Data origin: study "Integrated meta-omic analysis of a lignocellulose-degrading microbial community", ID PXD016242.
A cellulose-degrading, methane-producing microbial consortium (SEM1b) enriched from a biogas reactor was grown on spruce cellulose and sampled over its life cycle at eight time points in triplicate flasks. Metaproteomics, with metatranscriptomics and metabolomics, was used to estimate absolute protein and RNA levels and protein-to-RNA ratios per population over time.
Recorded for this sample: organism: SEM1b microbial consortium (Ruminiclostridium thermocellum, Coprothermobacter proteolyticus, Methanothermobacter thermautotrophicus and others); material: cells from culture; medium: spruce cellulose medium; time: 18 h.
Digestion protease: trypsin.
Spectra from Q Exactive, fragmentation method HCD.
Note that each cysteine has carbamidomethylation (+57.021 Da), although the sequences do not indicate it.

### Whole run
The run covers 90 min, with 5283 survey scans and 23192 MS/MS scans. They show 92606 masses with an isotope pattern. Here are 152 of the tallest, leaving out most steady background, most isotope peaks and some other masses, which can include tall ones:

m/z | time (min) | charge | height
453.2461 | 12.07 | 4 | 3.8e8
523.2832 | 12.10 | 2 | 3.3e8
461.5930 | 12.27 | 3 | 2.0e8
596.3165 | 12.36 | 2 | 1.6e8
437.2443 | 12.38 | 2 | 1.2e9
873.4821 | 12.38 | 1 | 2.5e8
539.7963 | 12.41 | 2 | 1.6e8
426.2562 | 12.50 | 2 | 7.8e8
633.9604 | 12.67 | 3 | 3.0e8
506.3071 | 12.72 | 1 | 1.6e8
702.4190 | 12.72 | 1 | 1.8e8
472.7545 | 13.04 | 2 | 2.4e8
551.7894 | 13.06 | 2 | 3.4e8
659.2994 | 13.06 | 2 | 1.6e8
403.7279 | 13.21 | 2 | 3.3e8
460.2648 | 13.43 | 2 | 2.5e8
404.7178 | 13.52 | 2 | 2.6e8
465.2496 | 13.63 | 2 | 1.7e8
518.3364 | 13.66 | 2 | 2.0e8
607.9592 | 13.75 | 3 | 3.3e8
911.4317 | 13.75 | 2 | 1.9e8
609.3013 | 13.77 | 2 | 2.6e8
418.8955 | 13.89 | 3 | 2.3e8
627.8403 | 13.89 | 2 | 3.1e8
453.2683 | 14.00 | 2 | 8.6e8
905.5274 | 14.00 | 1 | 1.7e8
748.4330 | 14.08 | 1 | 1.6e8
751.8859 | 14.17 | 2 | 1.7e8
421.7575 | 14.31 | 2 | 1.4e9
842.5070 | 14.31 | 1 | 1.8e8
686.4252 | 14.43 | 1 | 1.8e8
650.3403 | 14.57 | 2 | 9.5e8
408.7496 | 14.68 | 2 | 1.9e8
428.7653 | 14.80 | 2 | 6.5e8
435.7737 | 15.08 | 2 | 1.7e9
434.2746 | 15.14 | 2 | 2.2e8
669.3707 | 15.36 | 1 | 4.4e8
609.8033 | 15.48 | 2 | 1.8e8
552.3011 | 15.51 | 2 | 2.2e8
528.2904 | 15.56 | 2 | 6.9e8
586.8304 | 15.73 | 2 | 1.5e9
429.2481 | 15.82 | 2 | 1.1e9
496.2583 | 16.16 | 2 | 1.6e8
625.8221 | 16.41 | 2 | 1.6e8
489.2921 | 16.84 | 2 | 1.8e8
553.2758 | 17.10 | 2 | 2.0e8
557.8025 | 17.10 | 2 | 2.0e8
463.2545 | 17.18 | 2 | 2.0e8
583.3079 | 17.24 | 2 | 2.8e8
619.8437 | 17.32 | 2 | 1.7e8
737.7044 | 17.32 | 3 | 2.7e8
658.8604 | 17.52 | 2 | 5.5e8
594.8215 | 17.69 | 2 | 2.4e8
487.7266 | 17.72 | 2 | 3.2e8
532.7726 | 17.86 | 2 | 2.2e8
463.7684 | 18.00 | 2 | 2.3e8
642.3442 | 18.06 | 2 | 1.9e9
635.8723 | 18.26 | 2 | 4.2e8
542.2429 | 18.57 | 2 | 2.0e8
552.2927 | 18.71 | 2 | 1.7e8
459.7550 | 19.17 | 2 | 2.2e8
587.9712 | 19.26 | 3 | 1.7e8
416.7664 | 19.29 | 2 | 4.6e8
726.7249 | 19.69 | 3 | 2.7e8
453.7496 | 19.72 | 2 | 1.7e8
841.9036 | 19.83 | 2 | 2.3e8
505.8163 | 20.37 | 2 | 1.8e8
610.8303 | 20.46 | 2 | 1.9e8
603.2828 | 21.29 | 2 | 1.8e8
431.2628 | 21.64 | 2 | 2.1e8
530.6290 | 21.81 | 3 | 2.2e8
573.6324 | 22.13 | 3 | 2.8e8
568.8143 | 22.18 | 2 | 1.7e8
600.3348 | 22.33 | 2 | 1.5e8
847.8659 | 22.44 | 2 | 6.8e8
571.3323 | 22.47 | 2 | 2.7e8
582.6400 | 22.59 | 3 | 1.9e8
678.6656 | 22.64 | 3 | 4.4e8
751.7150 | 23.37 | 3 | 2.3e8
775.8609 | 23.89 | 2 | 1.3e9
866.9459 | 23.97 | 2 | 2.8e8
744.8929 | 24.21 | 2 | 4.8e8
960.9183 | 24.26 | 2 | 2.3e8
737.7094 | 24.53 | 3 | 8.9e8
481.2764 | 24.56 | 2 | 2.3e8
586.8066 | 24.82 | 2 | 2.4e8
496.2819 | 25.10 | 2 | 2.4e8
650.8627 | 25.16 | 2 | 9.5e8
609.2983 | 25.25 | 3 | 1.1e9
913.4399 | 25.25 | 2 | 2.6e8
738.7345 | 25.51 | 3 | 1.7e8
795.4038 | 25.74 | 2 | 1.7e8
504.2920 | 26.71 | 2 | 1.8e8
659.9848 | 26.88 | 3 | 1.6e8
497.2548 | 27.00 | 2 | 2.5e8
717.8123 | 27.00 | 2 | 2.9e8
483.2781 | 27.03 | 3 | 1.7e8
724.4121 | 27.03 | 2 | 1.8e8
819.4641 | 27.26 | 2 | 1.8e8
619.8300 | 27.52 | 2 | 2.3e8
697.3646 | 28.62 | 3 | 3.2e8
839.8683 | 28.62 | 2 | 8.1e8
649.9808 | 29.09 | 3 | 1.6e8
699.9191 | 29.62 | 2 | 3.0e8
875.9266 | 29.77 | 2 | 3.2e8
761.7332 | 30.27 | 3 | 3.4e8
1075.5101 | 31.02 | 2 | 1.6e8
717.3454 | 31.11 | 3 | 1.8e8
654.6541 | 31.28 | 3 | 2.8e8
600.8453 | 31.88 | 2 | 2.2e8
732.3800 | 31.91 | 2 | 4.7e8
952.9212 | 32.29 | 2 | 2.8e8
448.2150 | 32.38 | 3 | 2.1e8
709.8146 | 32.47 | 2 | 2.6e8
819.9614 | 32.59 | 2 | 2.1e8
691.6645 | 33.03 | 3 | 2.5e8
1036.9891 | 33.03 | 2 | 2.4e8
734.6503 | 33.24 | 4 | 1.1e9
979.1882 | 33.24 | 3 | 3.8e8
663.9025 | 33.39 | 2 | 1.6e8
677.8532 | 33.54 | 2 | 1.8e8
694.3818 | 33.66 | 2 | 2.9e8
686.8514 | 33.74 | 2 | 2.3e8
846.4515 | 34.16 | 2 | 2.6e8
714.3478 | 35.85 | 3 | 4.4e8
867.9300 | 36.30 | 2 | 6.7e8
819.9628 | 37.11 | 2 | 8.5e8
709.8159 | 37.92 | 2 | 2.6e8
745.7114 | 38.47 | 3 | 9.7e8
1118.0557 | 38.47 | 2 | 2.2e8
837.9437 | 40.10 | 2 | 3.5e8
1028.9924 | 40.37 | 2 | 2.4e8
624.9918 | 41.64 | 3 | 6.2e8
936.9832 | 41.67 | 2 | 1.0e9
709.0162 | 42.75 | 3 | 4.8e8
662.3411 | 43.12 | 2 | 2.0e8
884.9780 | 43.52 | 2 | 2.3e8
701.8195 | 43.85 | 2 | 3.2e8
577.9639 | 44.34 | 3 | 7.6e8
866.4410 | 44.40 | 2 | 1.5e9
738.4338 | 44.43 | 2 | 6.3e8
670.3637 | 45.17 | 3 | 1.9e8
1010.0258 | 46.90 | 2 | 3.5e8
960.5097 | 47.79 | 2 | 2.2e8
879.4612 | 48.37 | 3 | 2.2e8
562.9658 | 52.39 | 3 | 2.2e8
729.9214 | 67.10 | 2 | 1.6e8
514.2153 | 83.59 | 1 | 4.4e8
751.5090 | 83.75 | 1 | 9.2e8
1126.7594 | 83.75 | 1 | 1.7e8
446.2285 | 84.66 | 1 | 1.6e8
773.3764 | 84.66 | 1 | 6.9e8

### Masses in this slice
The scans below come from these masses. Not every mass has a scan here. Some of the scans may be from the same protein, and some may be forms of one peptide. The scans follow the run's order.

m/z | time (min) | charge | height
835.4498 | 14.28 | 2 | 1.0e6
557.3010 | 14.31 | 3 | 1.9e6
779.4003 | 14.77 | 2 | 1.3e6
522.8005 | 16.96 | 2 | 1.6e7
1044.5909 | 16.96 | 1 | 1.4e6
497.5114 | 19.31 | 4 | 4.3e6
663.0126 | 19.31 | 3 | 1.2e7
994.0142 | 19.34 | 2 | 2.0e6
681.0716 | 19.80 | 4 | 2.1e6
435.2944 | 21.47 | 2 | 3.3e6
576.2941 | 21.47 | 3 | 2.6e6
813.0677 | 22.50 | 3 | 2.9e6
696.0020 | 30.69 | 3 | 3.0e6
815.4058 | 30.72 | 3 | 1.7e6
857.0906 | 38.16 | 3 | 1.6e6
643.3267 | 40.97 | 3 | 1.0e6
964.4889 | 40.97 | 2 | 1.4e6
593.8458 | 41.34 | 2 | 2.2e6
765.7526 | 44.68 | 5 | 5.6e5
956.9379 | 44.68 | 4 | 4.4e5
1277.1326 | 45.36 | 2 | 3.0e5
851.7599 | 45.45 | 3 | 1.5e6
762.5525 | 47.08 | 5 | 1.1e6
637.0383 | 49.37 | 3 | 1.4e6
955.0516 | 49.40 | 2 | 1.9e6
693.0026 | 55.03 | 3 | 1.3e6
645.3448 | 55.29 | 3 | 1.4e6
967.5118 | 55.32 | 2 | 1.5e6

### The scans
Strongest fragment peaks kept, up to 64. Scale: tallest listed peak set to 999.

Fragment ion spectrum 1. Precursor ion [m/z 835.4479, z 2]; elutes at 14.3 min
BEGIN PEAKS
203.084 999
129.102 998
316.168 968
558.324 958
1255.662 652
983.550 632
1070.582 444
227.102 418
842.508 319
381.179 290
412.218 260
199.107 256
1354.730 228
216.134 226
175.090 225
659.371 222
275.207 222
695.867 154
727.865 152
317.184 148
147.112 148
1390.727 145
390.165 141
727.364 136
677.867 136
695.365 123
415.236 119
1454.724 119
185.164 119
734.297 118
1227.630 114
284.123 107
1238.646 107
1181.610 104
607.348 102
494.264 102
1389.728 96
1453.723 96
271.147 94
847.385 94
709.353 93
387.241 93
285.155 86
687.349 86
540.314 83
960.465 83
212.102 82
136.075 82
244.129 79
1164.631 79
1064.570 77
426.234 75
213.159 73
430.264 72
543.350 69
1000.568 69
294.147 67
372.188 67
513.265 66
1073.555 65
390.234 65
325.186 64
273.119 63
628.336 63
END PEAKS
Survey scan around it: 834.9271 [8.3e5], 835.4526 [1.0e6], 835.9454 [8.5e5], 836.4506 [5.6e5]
Top hit: MAIVGQSPNLTPADKK
Match confidence: 99%
Also possible: none
From: Pyrimidine-nucleoside phosphorylase (Cthe_0678, A3DD84, Acetivibrio thermocellus)
Ion assignments: 147.112 y1, 275.207 y2, 390.234 y3, 558.324 y5, 659.371 y6, 983.550 y9, 1070.582 y10, 1255.662 y12, 628.336 y12++, 1354.730 y13, 677.867 y13++, 203.084 b2, 316.168 b3, 415.236 b4, 687.349 b7, 129.102 y1-H2O, 540.314 y5-H2O, 1181.610 y11-NH3, 1238.646 y12-NH3, 175.090 a2, 387.241 a4, 185.164 int. IV-CO, 199.107 int. TP, 212.102 int. PN, 213.159 int. IV, 216.134 int. DK-CO, 244.129 int. DK, 273.119 int. GQS, 284.123 int. PAD, 285.155 int. VGQ, 325.186 int. PNL, 372.188 int. VGQS, 412.218 int. SPNL, 426.234 int. PNLT

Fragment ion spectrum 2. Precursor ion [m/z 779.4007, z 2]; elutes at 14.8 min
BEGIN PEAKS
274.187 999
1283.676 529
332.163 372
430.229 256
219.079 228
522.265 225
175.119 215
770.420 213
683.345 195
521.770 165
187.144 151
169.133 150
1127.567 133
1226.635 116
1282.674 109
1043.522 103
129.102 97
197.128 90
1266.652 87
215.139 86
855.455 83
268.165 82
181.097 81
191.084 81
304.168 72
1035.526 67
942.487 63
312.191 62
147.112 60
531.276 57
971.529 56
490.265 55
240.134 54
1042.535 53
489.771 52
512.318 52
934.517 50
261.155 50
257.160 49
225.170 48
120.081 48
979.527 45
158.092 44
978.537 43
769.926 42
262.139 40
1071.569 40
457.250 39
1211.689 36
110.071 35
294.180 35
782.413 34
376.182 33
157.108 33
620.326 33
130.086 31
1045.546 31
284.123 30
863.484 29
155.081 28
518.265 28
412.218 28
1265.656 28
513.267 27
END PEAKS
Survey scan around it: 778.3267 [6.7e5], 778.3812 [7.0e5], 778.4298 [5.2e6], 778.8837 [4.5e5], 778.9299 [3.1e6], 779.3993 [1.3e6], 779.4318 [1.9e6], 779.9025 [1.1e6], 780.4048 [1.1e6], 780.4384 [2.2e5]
Top hit: M[Oxidation]AIVGQSPNLTPADK
Match confidence: 99%
Also possible: none
From: Pyrimidine-nucleoside phosphorylase (Cthe_0678, A3DD84, Acetivibrio thermocellus)
Ion assignments: 147.112 y1, 262.139 y2, 430.229 y4, 531.276 y5, 855.455 y8, 942.487 y9, 1127.567 y11, 1226.635 y12, 219.079 b2, 332.163 b3, 129.102 y1-H2O, 130.086 y1-NH3, 412.218 y4-H2O, 513.267 y5-H2O, 155.081 b2-CH4SO, 268.165 b3-CH4SO, 191.084 a2, 304.168 a3, 284.123 int. PAD, 294.180 int. LTP-H2O, 312.191 int. LTP

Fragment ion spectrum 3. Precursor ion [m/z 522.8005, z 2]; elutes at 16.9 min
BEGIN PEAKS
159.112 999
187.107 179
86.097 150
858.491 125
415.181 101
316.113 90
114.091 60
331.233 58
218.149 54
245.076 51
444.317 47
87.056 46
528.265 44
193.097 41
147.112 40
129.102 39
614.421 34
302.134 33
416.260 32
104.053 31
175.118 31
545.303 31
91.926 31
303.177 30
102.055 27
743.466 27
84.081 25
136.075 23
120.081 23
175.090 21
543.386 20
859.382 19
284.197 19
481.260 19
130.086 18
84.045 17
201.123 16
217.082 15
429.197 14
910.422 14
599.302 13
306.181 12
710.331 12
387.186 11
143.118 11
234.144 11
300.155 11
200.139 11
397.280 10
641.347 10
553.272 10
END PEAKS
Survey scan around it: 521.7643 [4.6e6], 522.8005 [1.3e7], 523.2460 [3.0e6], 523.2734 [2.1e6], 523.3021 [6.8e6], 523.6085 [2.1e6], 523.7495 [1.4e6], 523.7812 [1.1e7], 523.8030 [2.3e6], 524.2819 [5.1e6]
Top hit: SVDEAVILAK
Match confidence: 99%
Also possible: none
From: Pyrimidine-nucleoside phosphorylase (Cthe_0678, A3DD84, Acetivibrio thermocellus)
Ion assignments: 147.112 y1, 218.149 y2, 331.233 y3, 444.317 y4, 543.386 y5, 614.421 y6, 743.466 y7, 858.491 y8, 187.107 b2, 302.134 b3, 129.102 y1-H2O, 130.086 y1-NH3, 200.139 y2-H2O, 201.123 y2-NH3, 159.112 a2, 217.082 int. DE-CO, 245.076 int. DE, 284.197 int. AVI, 300.155 int. EAV, 316.113 int. DEA, 397.280 int. AVIL, 415.181 int. VDEA, 84.045 E-H2O immonium, 84.081 K-NH3 immonium, 86.097 L/I immonium, 102.055 E immonium
Apparently also in the isolation window: LSHQSLEDLELGAR/3 at m/z 523.27, with 175.118 y1, 303.177 y3, 416.260 y4, 545.303 y5, 553.272 b5, 910.422 b8

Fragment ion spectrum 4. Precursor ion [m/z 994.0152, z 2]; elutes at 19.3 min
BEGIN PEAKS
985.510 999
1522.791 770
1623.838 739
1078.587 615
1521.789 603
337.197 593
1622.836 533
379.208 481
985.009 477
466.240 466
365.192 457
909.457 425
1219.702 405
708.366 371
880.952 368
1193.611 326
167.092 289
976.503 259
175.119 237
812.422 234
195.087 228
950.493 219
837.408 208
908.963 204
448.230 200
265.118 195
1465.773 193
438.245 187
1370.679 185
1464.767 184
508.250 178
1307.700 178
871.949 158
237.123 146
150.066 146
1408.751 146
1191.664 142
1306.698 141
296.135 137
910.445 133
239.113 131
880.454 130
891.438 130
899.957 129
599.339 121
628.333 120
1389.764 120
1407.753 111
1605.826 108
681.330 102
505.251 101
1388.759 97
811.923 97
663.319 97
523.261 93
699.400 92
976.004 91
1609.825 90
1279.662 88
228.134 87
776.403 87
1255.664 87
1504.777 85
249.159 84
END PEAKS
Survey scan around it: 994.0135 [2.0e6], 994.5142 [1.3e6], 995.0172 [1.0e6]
Top hit: GLGHTGGTIDKLESIEGFR
Match confidence: 99%
Also possible: none
From: Pyrimidine-nucleoside phosphorylase (Cthe_0678, A3DD84, Acetivibrio thermocellus)
Ion assignments: 175.119 y1, 379.208 y3, 508.250 y4, 708.366 y6, 837.408 y7, 950.493 y8, 1078.587 y9, 1193.611 y10, 1306.698 y11, 1407.753 y12, 1464.767 y13, 1521.789 y14, 1622.836 y15, 811.923 y15++, 880.454 y16++, 908.963 y17++, 228.134 b3, 365.192 b4, 466.240 b5, 523.261 b6, 681.330 b8, 1279.662 b13, 899.957 y17-H2O++, 448.230 b5-H2O, 505.251 b6-H2O, 663.319 b8-H2O, 776.403 b9-H2O, 891.438 b10-H2O, 337.197 a4, 438.245 a5, 985.009 precursor-H2O++, 985.510 precursor-NH3++, 167.092 int. GH-CO, 195.087 int. GH, 239.113 int. HT, 296.135 int. GHT, 909.457 y17++ 13C, 1307.700 y11 13C, 1408.751 y12 13C, 1465.773 y13 13C, 1522.791 y14 13C, 1623.838 y15 13C

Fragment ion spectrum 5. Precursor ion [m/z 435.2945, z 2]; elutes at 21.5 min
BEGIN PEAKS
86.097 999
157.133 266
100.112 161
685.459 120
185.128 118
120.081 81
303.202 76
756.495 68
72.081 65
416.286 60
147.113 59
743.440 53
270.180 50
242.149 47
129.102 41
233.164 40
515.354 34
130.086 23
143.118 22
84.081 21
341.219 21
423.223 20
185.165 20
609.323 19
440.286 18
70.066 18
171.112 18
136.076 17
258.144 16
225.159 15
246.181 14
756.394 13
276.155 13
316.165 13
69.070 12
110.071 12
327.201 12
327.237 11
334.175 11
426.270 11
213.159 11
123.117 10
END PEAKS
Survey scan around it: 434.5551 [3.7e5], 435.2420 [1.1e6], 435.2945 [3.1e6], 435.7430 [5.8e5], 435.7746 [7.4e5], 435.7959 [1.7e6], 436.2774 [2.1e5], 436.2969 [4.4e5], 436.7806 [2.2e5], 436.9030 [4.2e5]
Top hit: LAGLVIGVK
Match confidence: 99%
Also possible: none
From: Glutamyl-tRNA(Gln) amidotransferase subunit A (gatA, O27540, Methanothermobacter thermautotrophicus)
Ion assignments: 147.113 y1, 246.181 y2, 303.202 y3, 416.286 y4, 515.354 y5, 685.459 y7, 756.495 y8, 185.128 b2, 242.149 b3, 129.102 y1-H2O, 130.086 y1-NH3, 157.133 a2, 143.118 int. GL-CO, 171.112 int. GL, 185.165 int. LV-CO, 213.159 int. LV, 270.180 int. GLV, 341.219 int. AGLV, 72.081 V immonium, 84.081 K-NH3 immonium, 86.097 L/I immonium

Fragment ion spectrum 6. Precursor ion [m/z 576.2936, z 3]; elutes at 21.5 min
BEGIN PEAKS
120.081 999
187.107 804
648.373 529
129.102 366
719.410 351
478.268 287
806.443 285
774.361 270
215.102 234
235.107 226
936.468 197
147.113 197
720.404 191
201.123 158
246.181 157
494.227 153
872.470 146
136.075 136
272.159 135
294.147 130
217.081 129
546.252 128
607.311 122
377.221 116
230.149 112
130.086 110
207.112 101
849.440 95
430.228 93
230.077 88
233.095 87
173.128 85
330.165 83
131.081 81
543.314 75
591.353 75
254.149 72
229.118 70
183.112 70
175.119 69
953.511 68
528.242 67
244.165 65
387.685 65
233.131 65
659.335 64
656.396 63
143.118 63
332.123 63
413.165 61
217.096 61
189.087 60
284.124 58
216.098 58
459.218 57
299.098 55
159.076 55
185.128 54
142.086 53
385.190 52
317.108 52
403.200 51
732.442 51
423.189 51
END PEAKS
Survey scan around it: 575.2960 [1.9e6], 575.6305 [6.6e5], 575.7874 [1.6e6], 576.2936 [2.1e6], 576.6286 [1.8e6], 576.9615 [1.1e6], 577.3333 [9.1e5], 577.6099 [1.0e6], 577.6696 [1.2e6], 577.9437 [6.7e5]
Top hit: TKNDSIDFSAGITMVK
Match confidence: 99%
Also possible: none
From: Pyrimidine-nucleoside phosphorylase (Cthe_0678, A3DD84, Acetivibrio thermocellus)
Ion assignments: 147.113 y1, 246.181 y2, 377.221 y3, 478.268 y4, 591.353 y5, 648.373 y6, 719.410 y7, 806.443 y8, 953.511 y9, 230.149 b2, 459.218 b4, 546.252 b5, 659.335 b6, 774.361 b7, 387.685 b7++, 129.102 y1-H2O, 130.086 y1-NH3, 528.242 b5-H2O, 131.081 int. SA-CO, 159.076 int. SA, 173.128 int. SI-CO, 183.112 int. SI-H2O, 201.123 int. SI, 207.112 int. FS-CO, 216.098 int. SAG, 217.096 int. FS-H2O, 229.118 int. ID, 230.077 int. ND, 233.095 int. TM, 235.107 int. FS, 254.149 int. GIT-H2O, 272.159 int. GIT, 299.098 int. NDS-H2O, 317.108 int. NDS, 403.200 int. GITM, 120.081 F immonium

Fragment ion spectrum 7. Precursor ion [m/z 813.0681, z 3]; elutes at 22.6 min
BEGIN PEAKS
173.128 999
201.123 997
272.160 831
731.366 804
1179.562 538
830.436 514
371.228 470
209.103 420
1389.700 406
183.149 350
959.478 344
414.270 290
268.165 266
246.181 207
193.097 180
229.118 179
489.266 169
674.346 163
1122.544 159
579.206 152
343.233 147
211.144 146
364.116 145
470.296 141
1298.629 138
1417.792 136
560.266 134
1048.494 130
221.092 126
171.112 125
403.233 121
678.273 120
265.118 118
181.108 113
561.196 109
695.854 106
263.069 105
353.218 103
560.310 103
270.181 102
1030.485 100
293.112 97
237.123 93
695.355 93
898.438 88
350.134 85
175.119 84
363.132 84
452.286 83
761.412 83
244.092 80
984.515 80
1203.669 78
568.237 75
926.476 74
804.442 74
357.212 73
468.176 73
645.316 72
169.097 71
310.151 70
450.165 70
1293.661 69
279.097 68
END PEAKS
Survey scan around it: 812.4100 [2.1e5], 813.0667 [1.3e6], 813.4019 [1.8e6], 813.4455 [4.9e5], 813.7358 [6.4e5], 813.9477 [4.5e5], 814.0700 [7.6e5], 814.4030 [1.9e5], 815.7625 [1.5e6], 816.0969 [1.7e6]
Top hit: TVAVVTDM[Oxidation]SQPLGYEVGNANEVK
Match confidence: 99%
Also possible: none
From: Pyrimidine-nucleoside phosphorylase (Cthe_0678, A3DD84, Acetivibrio thermocellus)
Ion assignments: 246.181 y2, 489.266 y4, 674.346 y6, 731.366 y7, 830.436 y8, 959.478 y9, 1122.544 y10, 1179.562 y11, 1389.700 y13, 695.355 y13++, 201.123 b2, 272.160 b3, 371.228 b4, 470.296 b5, 1048.494 b10, 357.212 y3-H2O, 353.218 b4-H2O, 452.286 b5-H2O, 1030.485 b10-H2O, 1298.629 b13-NH3, 173.128 a2, 343.233 a4, 171.112 int. VA, 183.149 int. PL-CO, 193.097 int. GY-CO, 211.144 int. PL, 221.092 int. GY, 229.118 int. EV, 244.092 int. NE, 263.069 int. DM[Oxidation], 265.118 int. YE-CO, 268.165 int. PLG, 270.181 int. VAV, 293.112 int. YE, 350.134 int. GYE, 363.132 int. M[Oxidation]SQ, 364.116 int. TDM[Oxidation], 695.854 y13++ 13C

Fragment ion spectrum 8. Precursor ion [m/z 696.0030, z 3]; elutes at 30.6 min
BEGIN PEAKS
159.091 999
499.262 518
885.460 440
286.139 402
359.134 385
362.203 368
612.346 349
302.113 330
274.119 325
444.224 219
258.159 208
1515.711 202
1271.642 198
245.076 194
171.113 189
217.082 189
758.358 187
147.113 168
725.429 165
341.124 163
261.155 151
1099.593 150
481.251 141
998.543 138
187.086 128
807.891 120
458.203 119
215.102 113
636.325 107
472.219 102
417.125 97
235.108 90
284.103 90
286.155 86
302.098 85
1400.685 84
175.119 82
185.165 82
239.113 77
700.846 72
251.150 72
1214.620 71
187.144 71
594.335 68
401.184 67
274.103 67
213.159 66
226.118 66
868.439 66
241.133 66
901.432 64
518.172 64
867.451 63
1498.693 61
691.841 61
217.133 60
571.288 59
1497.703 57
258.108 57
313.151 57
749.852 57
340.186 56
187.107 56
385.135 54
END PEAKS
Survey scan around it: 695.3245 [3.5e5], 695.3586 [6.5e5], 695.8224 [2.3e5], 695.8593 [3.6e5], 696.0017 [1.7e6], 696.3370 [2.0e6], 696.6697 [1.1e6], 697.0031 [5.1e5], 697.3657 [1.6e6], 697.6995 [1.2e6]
Top hit: IGDWVDEGDTLCILHTNK
Match confidence: 99%
Also possible: none
From: Pyrimidine-nucleoside phosphorylase (Cthe_0678, A3DD84, Acetivibrio thermocellus)
Ion assignments: 147.113 y1, 261.155 y2, 362.203 y3, 499.262 y4, 612.346 y5, 725.429 y6, 885.460 y7, 998.543 y8, 1099.593 y9, 1214.620 y10, 1271.642 y11, 636.325 y11++, 1400.685 y12, 700.846 y12++, 1515.711 y13, 758.358 y13++, 807.891 y14++, 171.113 b2, 286.139 b3, 472.219 b4, 571.288 b5, 481.251 y4-H2O, 594.335 y5-H2O, 867.451 y7-H2O, 868.439 y7-NH3, 691.841 y12-H2O++, 1497.703 y13-H2O, 1498.693 y13-NH3, 749.852 y13-NH3++, 444.224 a4, 187.107 int. VD-CO, 215.102 int. VD, 217.082 int. DT, 239.113 int. HT, 245.076 int. DE, 251.150 int. LH, 258.159 int. WV-CO, 274.103 int. GDT, 274.119 int. DW-CO, 286.155 int. WV, 302.098 int. DEG, 302.113 int. DW, 359.134 int. GDW, 401.184 int. DWV, 417.125 int. DEGD, 458.203 int. GDWV, 159.091 W immonium

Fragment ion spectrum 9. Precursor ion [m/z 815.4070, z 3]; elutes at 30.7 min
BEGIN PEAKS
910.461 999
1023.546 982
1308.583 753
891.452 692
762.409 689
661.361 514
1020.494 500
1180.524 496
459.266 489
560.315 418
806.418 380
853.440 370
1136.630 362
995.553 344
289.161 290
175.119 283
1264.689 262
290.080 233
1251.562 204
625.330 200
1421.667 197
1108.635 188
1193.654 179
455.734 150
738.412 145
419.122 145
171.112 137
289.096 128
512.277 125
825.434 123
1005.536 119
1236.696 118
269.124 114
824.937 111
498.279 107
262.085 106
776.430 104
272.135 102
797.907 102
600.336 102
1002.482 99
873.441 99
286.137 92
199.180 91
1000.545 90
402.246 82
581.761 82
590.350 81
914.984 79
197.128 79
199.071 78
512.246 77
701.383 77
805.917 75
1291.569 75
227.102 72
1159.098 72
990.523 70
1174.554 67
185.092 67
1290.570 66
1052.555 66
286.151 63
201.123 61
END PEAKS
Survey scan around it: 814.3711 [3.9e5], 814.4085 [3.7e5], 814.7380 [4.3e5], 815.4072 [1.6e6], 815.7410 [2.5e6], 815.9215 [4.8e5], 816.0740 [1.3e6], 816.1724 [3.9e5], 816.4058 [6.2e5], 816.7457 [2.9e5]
Top hit: ERPELLDGIIGACEETTTGINR
Match confidence: 99%
Also possible: none
From: S-inosyl-L-homocysteine hydrolase (MTH_1636, O27673, Methanothermobacter thermautotrophicus)
Ion assignments: 175.119 y1, 289.161 y2, 402.246 y3, 459.266 y4, 560.315 y5, 661.361 y6, 762.409 y7, 891.452 y8, 1020.494 y9, 1180.524 y10, 1251.562 y11, 1308.583 y12, 1421.667 y13, 286.151 b2, 512.246 b4, 625.330 b5, 738.412 b6, 853.440 b7, 910.461 b8, 455.734 b8++, 1023.546 b9, 512.277 b9++, 1136.630 b10, 1193.654 b11, 1264.689 b12, 272.135 y2-NH3, 873.441 y8-H2O, 1002.482 y9-H2O, 581.761 y10-H2O++, 1290.570 y12-H2O, 269.124 b2-NH3, 1005.536 b9-H2O, 995.553 a9, 1108.635 a10, 1236.696 a12, 171.112 int. GI, 227.102 int. PE, 262.085 int. CE-CO, 286.137 int. LDG, 289.096 int. GAC, 290.080 int. CE, 419.122 int. CEE, 1291.569 y12-H2O 13C

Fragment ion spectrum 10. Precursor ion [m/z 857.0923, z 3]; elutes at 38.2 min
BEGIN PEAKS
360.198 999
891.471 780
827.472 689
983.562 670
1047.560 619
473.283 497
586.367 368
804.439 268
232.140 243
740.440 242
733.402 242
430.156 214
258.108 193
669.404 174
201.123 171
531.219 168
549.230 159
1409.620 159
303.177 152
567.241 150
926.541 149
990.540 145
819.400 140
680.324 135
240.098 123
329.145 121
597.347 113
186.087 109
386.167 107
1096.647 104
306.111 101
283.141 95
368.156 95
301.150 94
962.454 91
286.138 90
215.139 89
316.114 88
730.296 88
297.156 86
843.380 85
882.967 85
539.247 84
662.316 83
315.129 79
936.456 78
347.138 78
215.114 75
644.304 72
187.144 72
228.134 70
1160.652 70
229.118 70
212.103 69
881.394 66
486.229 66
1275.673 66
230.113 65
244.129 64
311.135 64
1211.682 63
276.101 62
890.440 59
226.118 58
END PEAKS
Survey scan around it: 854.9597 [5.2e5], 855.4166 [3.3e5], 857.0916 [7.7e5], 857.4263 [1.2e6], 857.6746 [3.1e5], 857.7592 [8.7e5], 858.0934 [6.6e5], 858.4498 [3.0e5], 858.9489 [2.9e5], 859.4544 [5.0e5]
Top hit: SSTAGYINSVNAEDIGVSAM[Oxidation]LLGAGR
Match confidence: 99%
Also possible: none
From: Pyrimidine-nucleoside phosphorylase (Cthe_0678, A3DD84, Acetivibrio thermocellus)
Ion assignments: 232.140 y2, 303.177 y3, 360.198 y4, 473.283 y5, 586.367 y6, 733.402 y7, 804.439 y8, 891.471 y9, 990.540 y10, 1047.560 y11, 1160.652 y12, 1275.673 y13, 567.241 b6, 680.324 b7, 881.394 b9, 1409.620 b14, 215.114 y2-NH3, 669.404 y7-CH4SO, 740.440 y8-CH4SO, 827.472 y9-CH4SO, 926.541 y10-CH4SO, 983.562 y11-CH4SO, 1096.647 y12-CH4SO, 258.108 b3-H2O, 329.145 b4-H2O, 386.167 b5-H2O, 549.230 b6-H2O, 662.316 b7-H2O, 962.454 b10-H2O, 539.247 a6, 186.087 int. NA, 201.123 int. DI-CO, 212.103 int. TAG-H2O, 226.118 int. GVS-H2O, 228.134 int. IN, 229.118 int. DI, 230.113 int. TAG, 244.129 int. GVS, 283.141 int. NSV-H2O, 286.138 int. DIG, 301.150 int. NSV, 306.111 int. SAM[Oxidation], 315.129 int. NAE, 316.114 int. AED, 430.156 int. NAED

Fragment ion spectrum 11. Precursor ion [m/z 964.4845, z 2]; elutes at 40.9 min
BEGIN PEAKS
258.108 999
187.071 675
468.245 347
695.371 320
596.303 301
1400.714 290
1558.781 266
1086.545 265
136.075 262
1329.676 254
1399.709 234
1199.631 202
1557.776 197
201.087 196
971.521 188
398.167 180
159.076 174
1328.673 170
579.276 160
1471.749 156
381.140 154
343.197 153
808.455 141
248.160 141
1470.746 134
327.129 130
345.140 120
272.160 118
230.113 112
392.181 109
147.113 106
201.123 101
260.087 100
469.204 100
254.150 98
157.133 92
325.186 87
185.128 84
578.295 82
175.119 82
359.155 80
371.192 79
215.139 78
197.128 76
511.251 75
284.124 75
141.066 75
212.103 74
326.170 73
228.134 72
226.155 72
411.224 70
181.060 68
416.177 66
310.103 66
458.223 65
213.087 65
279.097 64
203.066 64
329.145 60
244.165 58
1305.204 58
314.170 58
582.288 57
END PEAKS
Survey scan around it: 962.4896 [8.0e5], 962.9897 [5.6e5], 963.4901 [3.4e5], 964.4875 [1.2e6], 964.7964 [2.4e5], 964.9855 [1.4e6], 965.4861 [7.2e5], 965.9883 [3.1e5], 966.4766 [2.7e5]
Top hit: GEALSAAEIDYIVQGYTK
Match confidence: 99%
Also possible: none
From: Pyrimidine-nucleoside phosphorylase (Cthe_0678, A3DD84, Acetivibrio thermocellus)
Ion assignments: 147.113 y1, 248.160 y2, 411.224 y3, 468.245 y4, 596.303 y5, 695.371 y6, 808.455 y7, 971.521 y8, 1086.545 y9, 1199.631 y10, 1328.673 y11, 1399.709 y12, 1470.746 y13, 1557.776 y14, 187.071 b2, 258.108 b3, 371.192 b4, 458.223 b5, 578.295 y5-H2O, 579.276 y5-NH3, 511.251 b6-H2O, 582.288 b7-H2O, 159.076 a2, 230.113 a3, 343.197 a4, 157.133 int. AL-CO, 185.128 int. AL, 201.087 int. EA, 201.123 int. LS, 228.134 int. VQ, 254.150 int. ALS-H2O, 272.160 int. ALS, 279.097 int. DY, 314.170 int. EAL, 359.155 int. SAAE, 392.181 int. IDY, 136.075 Y immonium, 1329.676 y11 13C, 1400.714 y12 13C, 1471.749 y13 13C, 1558.781 y14 13C

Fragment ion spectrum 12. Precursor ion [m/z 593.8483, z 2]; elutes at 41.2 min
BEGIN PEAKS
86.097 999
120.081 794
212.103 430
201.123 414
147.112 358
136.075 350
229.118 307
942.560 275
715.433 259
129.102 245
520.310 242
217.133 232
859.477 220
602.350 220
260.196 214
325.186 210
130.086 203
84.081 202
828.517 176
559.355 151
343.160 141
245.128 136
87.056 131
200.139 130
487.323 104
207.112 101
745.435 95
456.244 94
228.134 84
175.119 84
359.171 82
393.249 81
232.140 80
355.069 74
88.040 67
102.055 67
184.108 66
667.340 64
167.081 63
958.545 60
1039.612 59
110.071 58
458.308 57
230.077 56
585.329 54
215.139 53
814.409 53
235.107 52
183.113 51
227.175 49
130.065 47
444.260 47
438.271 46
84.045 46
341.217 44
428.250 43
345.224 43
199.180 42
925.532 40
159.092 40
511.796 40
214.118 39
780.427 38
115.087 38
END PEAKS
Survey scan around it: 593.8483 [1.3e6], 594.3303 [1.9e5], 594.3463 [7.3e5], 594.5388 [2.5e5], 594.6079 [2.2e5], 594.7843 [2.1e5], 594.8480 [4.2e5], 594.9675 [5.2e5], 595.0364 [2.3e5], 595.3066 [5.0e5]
Top hit: FPNLIDNILK
Match confidence: 90%
Also possible: none
From: Fe-S cluster domain protein (Cthe_0335, A3DC94, Acetivibrio thermocellus)
Ion assignments: 147.112 y1, 260.196 y2, 487.323 y4, 602.350 y5, 715.433 y6, 828.517 y7, 942.560 y8, 1039.612 y9, 520.310 y9++, 245.128 b2, 359.171 b3, 814.409 b7, 129.102 y1-H2O, 130.086 y1-NH3, 925.532 y8-NH3, 511.796 y9-NH3++, 217.133 a2, 184.108 int. PN-CO, 199.180 int. LI-CO, 200.139 int. NL-CO, 201.123 int. ID-CO, 212.103 int. PN, 227.175 int. LI, 228.134 int. NL, 229.118 int. ID, 230.077 int. DN, 325.186 int. PNL, 341.217 int. NLI, 343.160 int. IDN, 438.271 int. PNLI, 456.244 int. NLID, 667.340 int. PNLIDN, 84.081 K-NH3 immonium, 86.097 L/I immonium, 87.056 N immonium, 88.040 D immonium, 120.081 F immonium

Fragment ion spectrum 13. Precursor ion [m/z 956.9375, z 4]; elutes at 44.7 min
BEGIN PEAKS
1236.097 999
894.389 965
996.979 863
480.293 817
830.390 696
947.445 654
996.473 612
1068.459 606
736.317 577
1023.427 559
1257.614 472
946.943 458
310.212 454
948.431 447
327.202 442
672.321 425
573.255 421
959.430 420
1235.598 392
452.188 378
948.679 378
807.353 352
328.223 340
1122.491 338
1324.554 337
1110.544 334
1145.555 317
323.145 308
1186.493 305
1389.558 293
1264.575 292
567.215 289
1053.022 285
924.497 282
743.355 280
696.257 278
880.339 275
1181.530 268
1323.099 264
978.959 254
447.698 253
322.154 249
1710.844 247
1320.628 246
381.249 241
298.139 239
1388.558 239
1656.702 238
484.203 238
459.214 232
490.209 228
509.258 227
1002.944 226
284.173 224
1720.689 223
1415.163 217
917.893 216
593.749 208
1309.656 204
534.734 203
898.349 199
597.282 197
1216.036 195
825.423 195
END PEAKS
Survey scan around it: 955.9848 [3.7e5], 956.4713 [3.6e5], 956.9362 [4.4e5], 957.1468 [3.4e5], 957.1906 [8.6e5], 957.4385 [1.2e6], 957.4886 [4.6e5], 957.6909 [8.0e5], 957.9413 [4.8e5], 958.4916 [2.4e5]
Top hit: GHGAEDETTVALTIASHMAVLGGAFSDYESAYNHM[Oxidation]R
Match confidence: 99%
Also possible: none
From: Pyrimidine-nucleoside phosphorylase (Cthe_0678, A3DD84, Acetivibrio thermocellus)
Ion assignments: 322.154 y2, 459.214 y3, 573.255 y4, 736.317 y5, 807.353 y6, 894.389 y7, 447.698 y7++, 1023.427 y8, 1186.493 y9, 593.749 y9++, 1388.558 y11, 1720.689 y15, 323.145 b4, 452.188 b5, 567.215 b6, 696.257 b7, 898.349 b9, 1068.459 b11, 534.734 b11++, 1181.530 b12, 946.943 b19++, 996.473 b20++, 1053.022 b21++, 1145.555 b24++, 509.258 y4-CH4SO, 672.321 y5-CH4SO, 743.355 y6-CH4SO, 830.390 y7-CH4SO, 959.430 y8-CH4SO, 1122.491 y9-CH4SO, 1324.554 y11-CH4SO, 1656.702 y15-CH4SO, 880.339 b9-H2O, 490.209 b10-H2O++, 1264.575 b13-H2O, 310.212 int. LTI-H2O, 327.202 int. VLGG, 328.223 int. LTI, 947.445 b19++ 13C, 996.979 b20++ 13C, 1389.558 y11 13C

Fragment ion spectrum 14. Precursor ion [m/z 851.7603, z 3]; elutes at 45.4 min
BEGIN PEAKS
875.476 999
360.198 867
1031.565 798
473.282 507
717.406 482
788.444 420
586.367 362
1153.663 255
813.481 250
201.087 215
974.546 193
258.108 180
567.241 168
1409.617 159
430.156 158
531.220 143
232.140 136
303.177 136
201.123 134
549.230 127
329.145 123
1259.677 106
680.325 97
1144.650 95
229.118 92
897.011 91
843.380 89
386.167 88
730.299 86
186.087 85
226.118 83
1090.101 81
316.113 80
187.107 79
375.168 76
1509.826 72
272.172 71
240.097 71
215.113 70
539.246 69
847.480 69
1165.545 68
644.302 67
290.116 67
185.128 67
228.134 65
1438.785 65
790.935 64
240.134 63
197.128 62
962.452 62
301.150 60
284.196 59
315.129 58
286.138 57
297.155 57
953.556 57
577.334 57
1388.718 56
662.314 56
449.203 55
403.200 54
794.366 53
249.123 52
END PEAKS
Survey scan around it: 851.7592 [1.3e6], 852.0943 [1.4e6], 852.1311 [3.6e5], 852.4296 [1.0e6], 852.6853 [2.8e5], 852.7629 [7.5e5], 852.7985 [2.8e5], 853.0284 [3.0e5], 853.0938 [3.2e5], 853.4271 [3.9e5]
Compared with scan 10, the neutral mass is about 16.00 Da lighter. The peaks in common include that scan's b6, b7, b14, y2, y3, y4, y5 and y6. Moved by the same mass: that scan's y7 to 717.406, y8 to 788.444, y9 to 875.476, y10 to 974.546, y11 to 1031.565.
Top hit: SSTAGYINSVNAEDIGVSAMLLGAGR
Match confidence: 99%
Also possible: none
From: Pyrimidine-nucleoside phosphorylase (Cthe_0678, A3DD84, Acetivibrio thermocellus)
Ion assignments: 232.140 y2, 303.177 y3, 360.198 y4, 473.282 y5, 586.367 y6, 717.406 y7, 788.444 y8, 875.476 y9, 974.546 y10, 1031.565 y11, 1144.650 y12, 1259.677 y13, 1388.718 y14, 567.241 b6, 680.325 b7, 794.366 b8, 1165.545 b12, 1409.617 b14, 215.113 y2-NH3, 258.108 b3-H2O, 329.145 b4-H2O, 386.167 b5-H2O, 549.230 b6-H2O, 662.314 b7-H2O, 962.452 b10-H2O, 539.246 a6, 186.087 int. NA, 187.107 int. SV, 201.087 int. AE, 201.123 int. DI-CO, 228.134 int. IN, 229.118 int. DI, 284.196 int. LLG, 286.138 int. DIG, 290.116 int. SAM, 301.150 int. NSV, 315.129 int. NAE, 316.113 int. AED, 403.200 int. SAML, 430.156 int. NAED

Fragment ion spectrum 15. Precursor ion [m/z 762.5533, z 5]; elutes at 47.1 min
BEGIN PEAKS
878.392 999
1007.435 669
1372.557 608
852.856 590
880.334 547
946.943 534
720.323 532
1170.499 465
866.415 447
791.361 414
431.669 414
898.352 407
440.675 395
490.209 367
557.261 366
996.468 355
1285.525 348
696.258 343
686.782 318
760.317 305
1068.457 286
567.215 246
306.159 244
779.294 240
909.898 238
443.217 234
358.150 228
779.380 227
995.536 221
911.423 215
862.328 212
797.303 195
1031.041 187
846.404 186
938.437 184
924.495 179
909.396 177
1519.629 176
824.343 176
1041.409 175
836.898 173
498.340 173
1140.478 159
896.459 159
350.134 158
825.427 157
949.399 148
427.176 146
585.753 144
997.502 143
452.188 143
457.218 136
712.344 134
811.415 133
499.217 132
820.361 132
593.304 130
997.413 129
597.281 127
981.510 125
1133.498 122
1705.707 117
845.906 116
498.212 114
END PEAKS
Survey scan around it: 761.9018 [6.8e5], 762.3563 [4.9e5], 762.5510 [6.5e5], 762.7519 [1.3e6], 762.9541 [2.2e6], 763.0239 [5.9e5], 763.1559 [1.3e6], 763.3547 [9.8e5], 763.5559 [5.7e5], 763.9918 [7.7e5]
Compared with scan 13, the neutral mass is about 15.99 Da lighter. Recurring here: scan 13's b5, b6, b7, b9, b11, b19++ and b20++. Moved by the same mass: scan 13's y2 to 306.159, y3 to 443.217, y4 to 557.261, y5 to 720.323, y6 to 791.361.
Top hit: GHGAEDETTVALTIASHMAVLGGAFSDYESAYNHMR
Match confidence: 99%
Also possible: none
From: Pyrimidine-nucleoside phosphorylase (Cthe_0678, A3DD84, Acetivibrio thermocellus)
Ion assignments: 306.159 y2, 443.217 y3, 557.261 y4, 720.323 y5, 791.361 y6, 878.392 y7, 1007.435 y8, 1170.499 y9, 585.753 y9++, 1285.525 y10, 1372.557 y11, 686.782 y11++, 1519.629 y12, 760.317 y12++, 824.343 y14++, 852.856 y15++, 909.396 y16++, 452.188 b5, 567.215 b6, 696.258 b7, 797.303 b8, 898.352 b9, 997.413 b10, 499.217 b10++, 1068.457 b11, 845.906 b17++, 911.423 b18++, 946.943 b19++, 996.468 b20++, 779.294 b8-H2O, 880.334 b9-H2O, 440.675 b9-H2O++, 490.209 b10-H2O++, 836.898 b17-H2O++, 350.134 int. FSD, 427.176 int. ASHM, 846.404 b17++ 13C, 909.898 y16++ 13C

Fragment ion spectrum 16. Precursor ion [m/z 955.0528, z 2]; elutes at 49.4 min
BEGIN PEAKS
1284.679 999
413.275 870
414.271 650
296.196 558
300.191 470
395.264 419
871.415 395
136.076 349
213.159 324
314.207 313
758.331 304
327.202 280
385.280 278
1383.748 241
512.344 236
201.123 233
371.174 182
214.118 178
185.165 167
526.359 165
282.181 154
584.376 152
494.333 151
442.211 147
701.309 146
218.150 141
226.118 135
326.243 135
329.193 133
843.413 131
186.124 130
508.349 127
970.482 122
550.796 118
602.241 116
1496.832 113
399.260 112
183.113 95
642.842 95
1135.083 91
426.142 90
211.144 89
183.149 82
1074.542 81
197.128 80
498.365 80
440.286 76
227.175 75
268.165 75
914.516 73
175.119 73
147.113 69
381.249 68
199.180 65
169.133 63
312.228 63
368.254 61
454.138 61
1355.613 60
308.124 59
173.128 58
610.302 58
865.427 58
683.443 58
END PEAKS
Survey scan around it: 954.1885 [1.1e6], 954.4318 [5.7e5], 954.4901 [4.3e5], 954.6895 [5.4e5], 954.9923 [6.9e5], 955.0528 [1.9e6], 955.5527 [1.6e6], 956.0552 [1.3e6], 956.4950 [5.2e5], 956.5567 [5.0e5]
Top hit: ISLVIVPLCACVGIPVAK
Match confidence: 99%
Also possible: none
From: Pyrimidine-nucleoside phosphorylase (Cthe_0678, A3DD84, Acetivibrio thermocellus)
Ion assignments: 147.113 y1, 218.150 y2, 414.271 y4, 584.376 y6, 683.443 y7, 914.516 y9, 1074.542 y10, 1284.679 y12, 642.842 y12++, 1383.748 y13, 1496.832 y14, 201.123 b2, 314.207 b3, 413.275 b4, 526.359 b5, 300.191 y3-NH3, 183.113 b2-H2O, 296.196 b3-H2O, 395.264 b4-H2O, 508.349 b5-H2O, 173.128 a2, 385.280 a4, 498.365 a5, 169.133 int. VP-CO, 183.149 int. PL-CO, 185.165 int. LV-CO, 197.128 int. VP, 211.144 int. PL, 213.159 int. LV, 268.165 int. GIP, 312.228 int. VIV, 326.243 int. LVI, 371.174 int. PLC, 381.249 int. IPVA, 442.211 int. PLCA, 602.241 int. PLCAC, 701.309 int. PLCACV

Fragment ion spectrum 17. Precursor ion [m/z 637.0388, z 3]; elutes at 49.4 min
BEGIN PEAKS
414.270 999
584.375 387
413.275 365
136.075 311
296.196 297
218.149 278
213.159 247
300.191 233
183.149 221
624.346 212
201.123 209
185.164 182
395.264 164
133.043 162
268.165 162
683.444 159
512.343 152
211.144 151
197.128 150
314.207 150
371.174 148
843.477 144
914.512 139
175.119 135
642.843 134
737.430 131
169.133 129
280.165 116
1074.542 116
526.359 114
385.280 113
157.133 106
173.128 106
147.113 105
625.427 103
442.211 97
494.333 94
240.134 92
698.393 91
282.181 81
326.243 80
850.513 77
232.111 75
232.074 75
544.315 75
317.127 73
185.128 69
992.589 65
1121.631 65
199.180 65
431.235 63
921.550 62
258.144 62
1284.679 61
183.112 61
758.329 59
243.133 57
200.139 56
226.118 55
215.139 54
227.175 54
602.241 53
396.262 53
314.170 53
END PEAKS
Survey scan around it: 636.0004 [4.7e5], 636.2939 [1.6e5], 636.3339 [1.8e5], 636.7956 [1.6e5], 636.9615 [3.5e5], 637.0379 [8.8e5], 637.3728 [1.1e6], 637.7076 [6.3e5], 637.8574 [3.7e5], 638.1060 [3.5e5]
Same neutral mass as scan 16, at another charge and at about the same time. Recurring here: that scan's y2, y4, y6, y7, y9, y10, y12 and y12++.
Top hit: ISLVIVPLCACVGIPVAK
Match confidence: 99%
Also possible: none
From: Pyrimidine-nucleoside phosphorylase (Cthe_0678, A3DD84, Acetivibrio thermocellus)
Ion assignments: 147.113 y1, 218.149 y2, 414.270 y4, 584.375 y6, 683.444 y7, 843.477 y8, 914.512 y9, 1074.542 y10, 1284.679 y12, 642.843 y12++, 201.123 b2, 314.207 b3, 413.275 b4, 526.359 b5, 625.427 b6, 200.139 y2-H2O, 300.191 y3-NH3, 396.262 y4-H2O, 183.112 b2-H2O, 296.196 b3-H2O, 395.264 b4-H2O, 173.128 a2, 385.280 a4, 169.133 int. VP-CO, 183.149 int. PL-CO, 185.164 int. LV-CO, 197.128 int. VP, 211.144 int. PL, 213.159 int. LV, 232.074 int. CA, 268.165 int. GIP, 317.127 int. CVG, 326.243 int. LVI, 371.174 int. PLC, 442.211 int. PLCA, 602.241 int. PLCAC, 133.043 C(cam) immonium

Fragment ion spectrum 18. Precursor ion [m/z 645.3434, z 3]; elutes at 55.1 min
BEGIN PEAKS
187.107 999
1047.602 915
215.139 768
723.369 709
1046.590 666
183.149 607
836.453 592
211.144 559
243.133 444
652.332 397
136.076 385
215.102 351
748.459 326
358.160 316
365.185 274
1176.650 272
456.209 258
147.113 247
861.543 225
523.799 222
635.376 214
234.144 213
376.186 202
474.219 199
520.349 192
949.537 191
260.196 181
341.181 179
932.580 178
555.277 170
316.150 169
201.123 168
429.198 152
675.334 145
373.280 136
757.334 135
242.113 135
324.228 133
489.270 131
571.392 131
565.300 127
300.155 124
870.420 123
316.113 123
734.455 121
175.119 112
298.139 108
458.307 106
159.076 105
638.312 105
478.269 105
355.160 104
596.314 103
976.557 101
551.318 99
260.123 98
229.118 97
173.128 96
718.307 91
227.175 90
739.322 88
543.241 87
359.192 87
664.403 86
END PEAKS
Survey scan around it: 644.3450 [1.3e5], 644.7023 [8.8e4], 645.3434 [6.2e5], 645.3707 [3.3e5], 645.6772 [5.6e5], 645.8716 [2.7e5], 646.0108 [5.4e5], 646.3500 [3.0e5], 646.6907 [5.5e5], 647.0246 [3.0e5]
Top hit: DVTGTVDSIPLIASSIMSK
Match confidence: 99%
Also possible: none
From: Pyrimidine-nucleoside phosphorylase (Cthe_0678, A3DD84, Acetivibrio thermocellus)
Ion assignments: 147.113 y1, 234.144 y2, 365.185 y3, 478.269 y4, 565.300 y5, 652.332 y6, 723.369 y7, 836.453 y8, 949.537 y9, 1046.590 y10, 523.799 y10++, 215.102 b2, 316.150 b3, 474.219 b5, 298.139 b3-H2O, 355.160 b4-H2O, 456.209 b5-H2O, 555.277 b6-H2O, 757.334 b8-H2O, 870.420 b9-H2O, 187.107 a2, 159.076 int. TG, 173.128 int. VT-CO, 183.149 int. IP-CO, 201.123 int. VT, 211.144 int. IP, 227.175 int. LI, 242.113 int. TGT-H2O, 260.123 int. TGT, 324.228 int. IPL, 359.192 int. VTGT
Apparently also in the isolation window: IEDALIDFLLK/2 at m/z 645.37, with 243.133 b2, 260.196 y2, 358.160 b3, 373.280 y3, 429.198 b4, 520.349 y4, 635.376 y5, 748.459 y6, 861.543 y7, 932.580 y8, 1047.602 y9, 1176.650 y10

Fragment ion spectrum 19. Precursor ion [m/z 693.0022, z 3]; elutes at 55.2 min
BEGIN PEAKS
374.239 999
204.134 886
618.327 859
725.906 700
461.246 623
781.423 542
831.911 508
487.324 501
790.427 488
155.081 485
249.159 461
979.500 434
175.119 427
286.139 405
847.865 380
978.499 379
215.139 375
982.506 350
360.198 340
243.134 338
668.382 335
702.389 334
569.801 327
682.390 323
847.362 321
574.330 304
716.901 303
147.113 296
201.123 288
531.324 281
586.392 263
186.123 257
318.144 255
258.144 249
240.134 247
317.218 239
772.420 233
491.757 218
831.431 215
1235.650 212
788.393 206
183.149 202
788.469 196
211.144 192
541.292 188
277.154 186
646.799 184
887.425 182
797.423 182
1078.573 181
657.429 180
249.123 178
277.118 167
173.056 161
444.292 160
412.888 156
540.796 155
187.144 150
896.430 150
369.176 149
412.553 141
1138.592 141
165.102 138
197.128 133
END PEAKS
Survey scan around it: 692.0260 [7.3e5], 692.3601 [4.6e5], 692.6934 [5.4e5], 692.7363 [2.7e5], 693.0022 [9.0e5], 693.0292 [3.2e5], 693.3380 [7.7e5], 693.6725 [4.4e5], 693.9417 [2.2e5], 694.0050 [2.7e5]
Top hit: no confident match

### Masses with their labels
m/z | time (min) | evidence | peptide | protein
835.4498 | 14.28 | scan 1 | MAIVGQSPNLTPADKK | Pyrimidine-nucleoside phosphorylase (A3DD84)
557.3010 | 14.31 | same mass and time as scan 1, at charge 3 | MAIVGQSPNLTPADKK | Pyrimidine-nucleoside phosphorylase (A3DD84)
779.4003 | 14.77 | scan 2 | M[Oxidation]AIVGQSPNLTPADK | Pyrimidine-nucleoside phosphorylase (A3DD84)
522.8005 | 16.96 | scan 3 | SVDEAVILAK | Pyrimidine-nucleoside phosphorylase (A3DD84)
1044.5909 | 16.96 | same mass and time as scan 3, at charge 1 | SVDEAVILAK | Pyrimidine-nucleoside phosphorylase (A3DD84)
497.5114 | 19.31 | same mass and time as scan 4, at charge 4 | GLGHTGGTIDKLESIEGFR | Pyrimidine-nucleoside phosphorylase (A3DD84)
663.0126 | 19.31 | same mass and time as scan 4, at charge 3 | GLGHTGGTIDKLESIEGFR | Pyrimidine-nucleoside phosphorylase (A3DD84)
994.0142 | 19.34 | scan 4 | GLGHTGGTIDKLESIEGFR | Pyrimidine-nucleoside phosphorylase (A3DD84)
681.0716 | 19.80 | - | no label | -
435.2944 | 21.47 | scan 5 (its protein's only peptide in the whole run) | LAGLVIGVK | gatA (rests on one peptide)
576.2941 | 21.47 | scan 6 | TKNDSIDFSAGITMVK | Pyrimidine-nucleoside phosphorylase (A3DD84)
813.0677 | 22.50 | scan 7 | TVAVVTDM[Oxidation]SQPLGYEVGNANEVK | Pyrimidine-nucleoside phosphorylase (A3DD84)
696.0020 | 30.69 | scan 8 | IGDWVDEGDTLCILHTNK | Pyrimidine-nucleoside phosphorylase (A3DD84)
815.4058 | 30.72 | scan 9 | ERPELLDGIIGACEETTTGINR | MTH_1636
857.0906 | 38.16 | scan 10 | SSTAGYINSVNAEDIGVSAM[Oxidation]LLGAGR | Pyrimidine-nucleoside phosphorylase (A3DD84)
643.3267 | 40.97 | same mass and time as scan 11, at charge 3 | GEALSAAEIDYIVQGYTK | Pyrimidine-nucleoside phosphorylase (A3DD84)
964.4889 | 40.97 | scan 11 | GEALSAAEIDYIVQGYTK | Pyrimidine-nucleoside phosphorylase (A3DD84)
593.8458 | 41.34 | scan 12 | FPNLIDNILK | Fe-S cluster domain protein (A3DC94)
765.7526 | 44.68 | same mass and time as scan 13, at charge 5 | GHGAEDETTVALTIASHMAVLGGAFSDYESAYNHM[Oxidation]R | Pyrimidine-nucleoside phosphorylase (A3DD84)
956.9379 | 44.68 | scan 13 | GHGAEDETTVALTIASHMAVLGGAFSDYESAYNHM[Oxidation]R | Pyrimidine-nucleoside phosphorylase (A3DD84)
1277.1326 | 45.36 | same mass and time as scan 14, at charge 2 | SSTAGYINSVNAEDIGVSAMLLGAGR | Pyrimidine-nucleoside phosphorylase (A3DD84)
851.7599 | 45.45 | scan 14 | SSTAGYINSVNAEDIGVSAMLLGAGR | Pyrimidine-nucleoside phosphorylase (A3DD84)
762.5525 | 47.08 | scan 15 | GHGAEDETTVALTIASHMAVLGGAFSDYESAYNHMR | Pyrimidine-nucleoside phosphorylase (A3DD84)
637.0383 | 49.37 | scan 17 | ISLVIVPLCACVGIPVAK | Pyrimidine-nucleoside phosphorylase (A3DD84)
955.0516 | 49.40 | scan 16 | ISLVIVPLCACVGIPVAK | Pyrimidine-nucleoside phosphorylase (A3DD84)
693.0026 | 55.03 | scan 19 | no label | -
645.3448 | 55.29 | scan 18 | DVTGTVDSIPLIASSIMSK | Pyrimidine-nucleoside phosphorylase (A3DD84)
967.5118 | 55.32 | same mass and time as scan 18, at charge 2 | DVTGTVDSIPLIASSIMSK | Pyrimidine-nucleoside phosphorylase (A3DD84)

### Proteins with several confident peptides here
- Scans 1, 2, 3, 4, 6, 7, 8, 10, 11, 13, 14, 15, 16, 17 and 18: 12 peptides of Pyrimidine-nucleoside phosphorylase (Cthe_0678, A3DD84, Acetivibrio thermocellus). These scans cover residues 13-30, 91-108, 113-131, 148-163, 169-187, 210-219, 232-254, 262-297, 340-365, 367-382 and 384-401 of its 433 residues.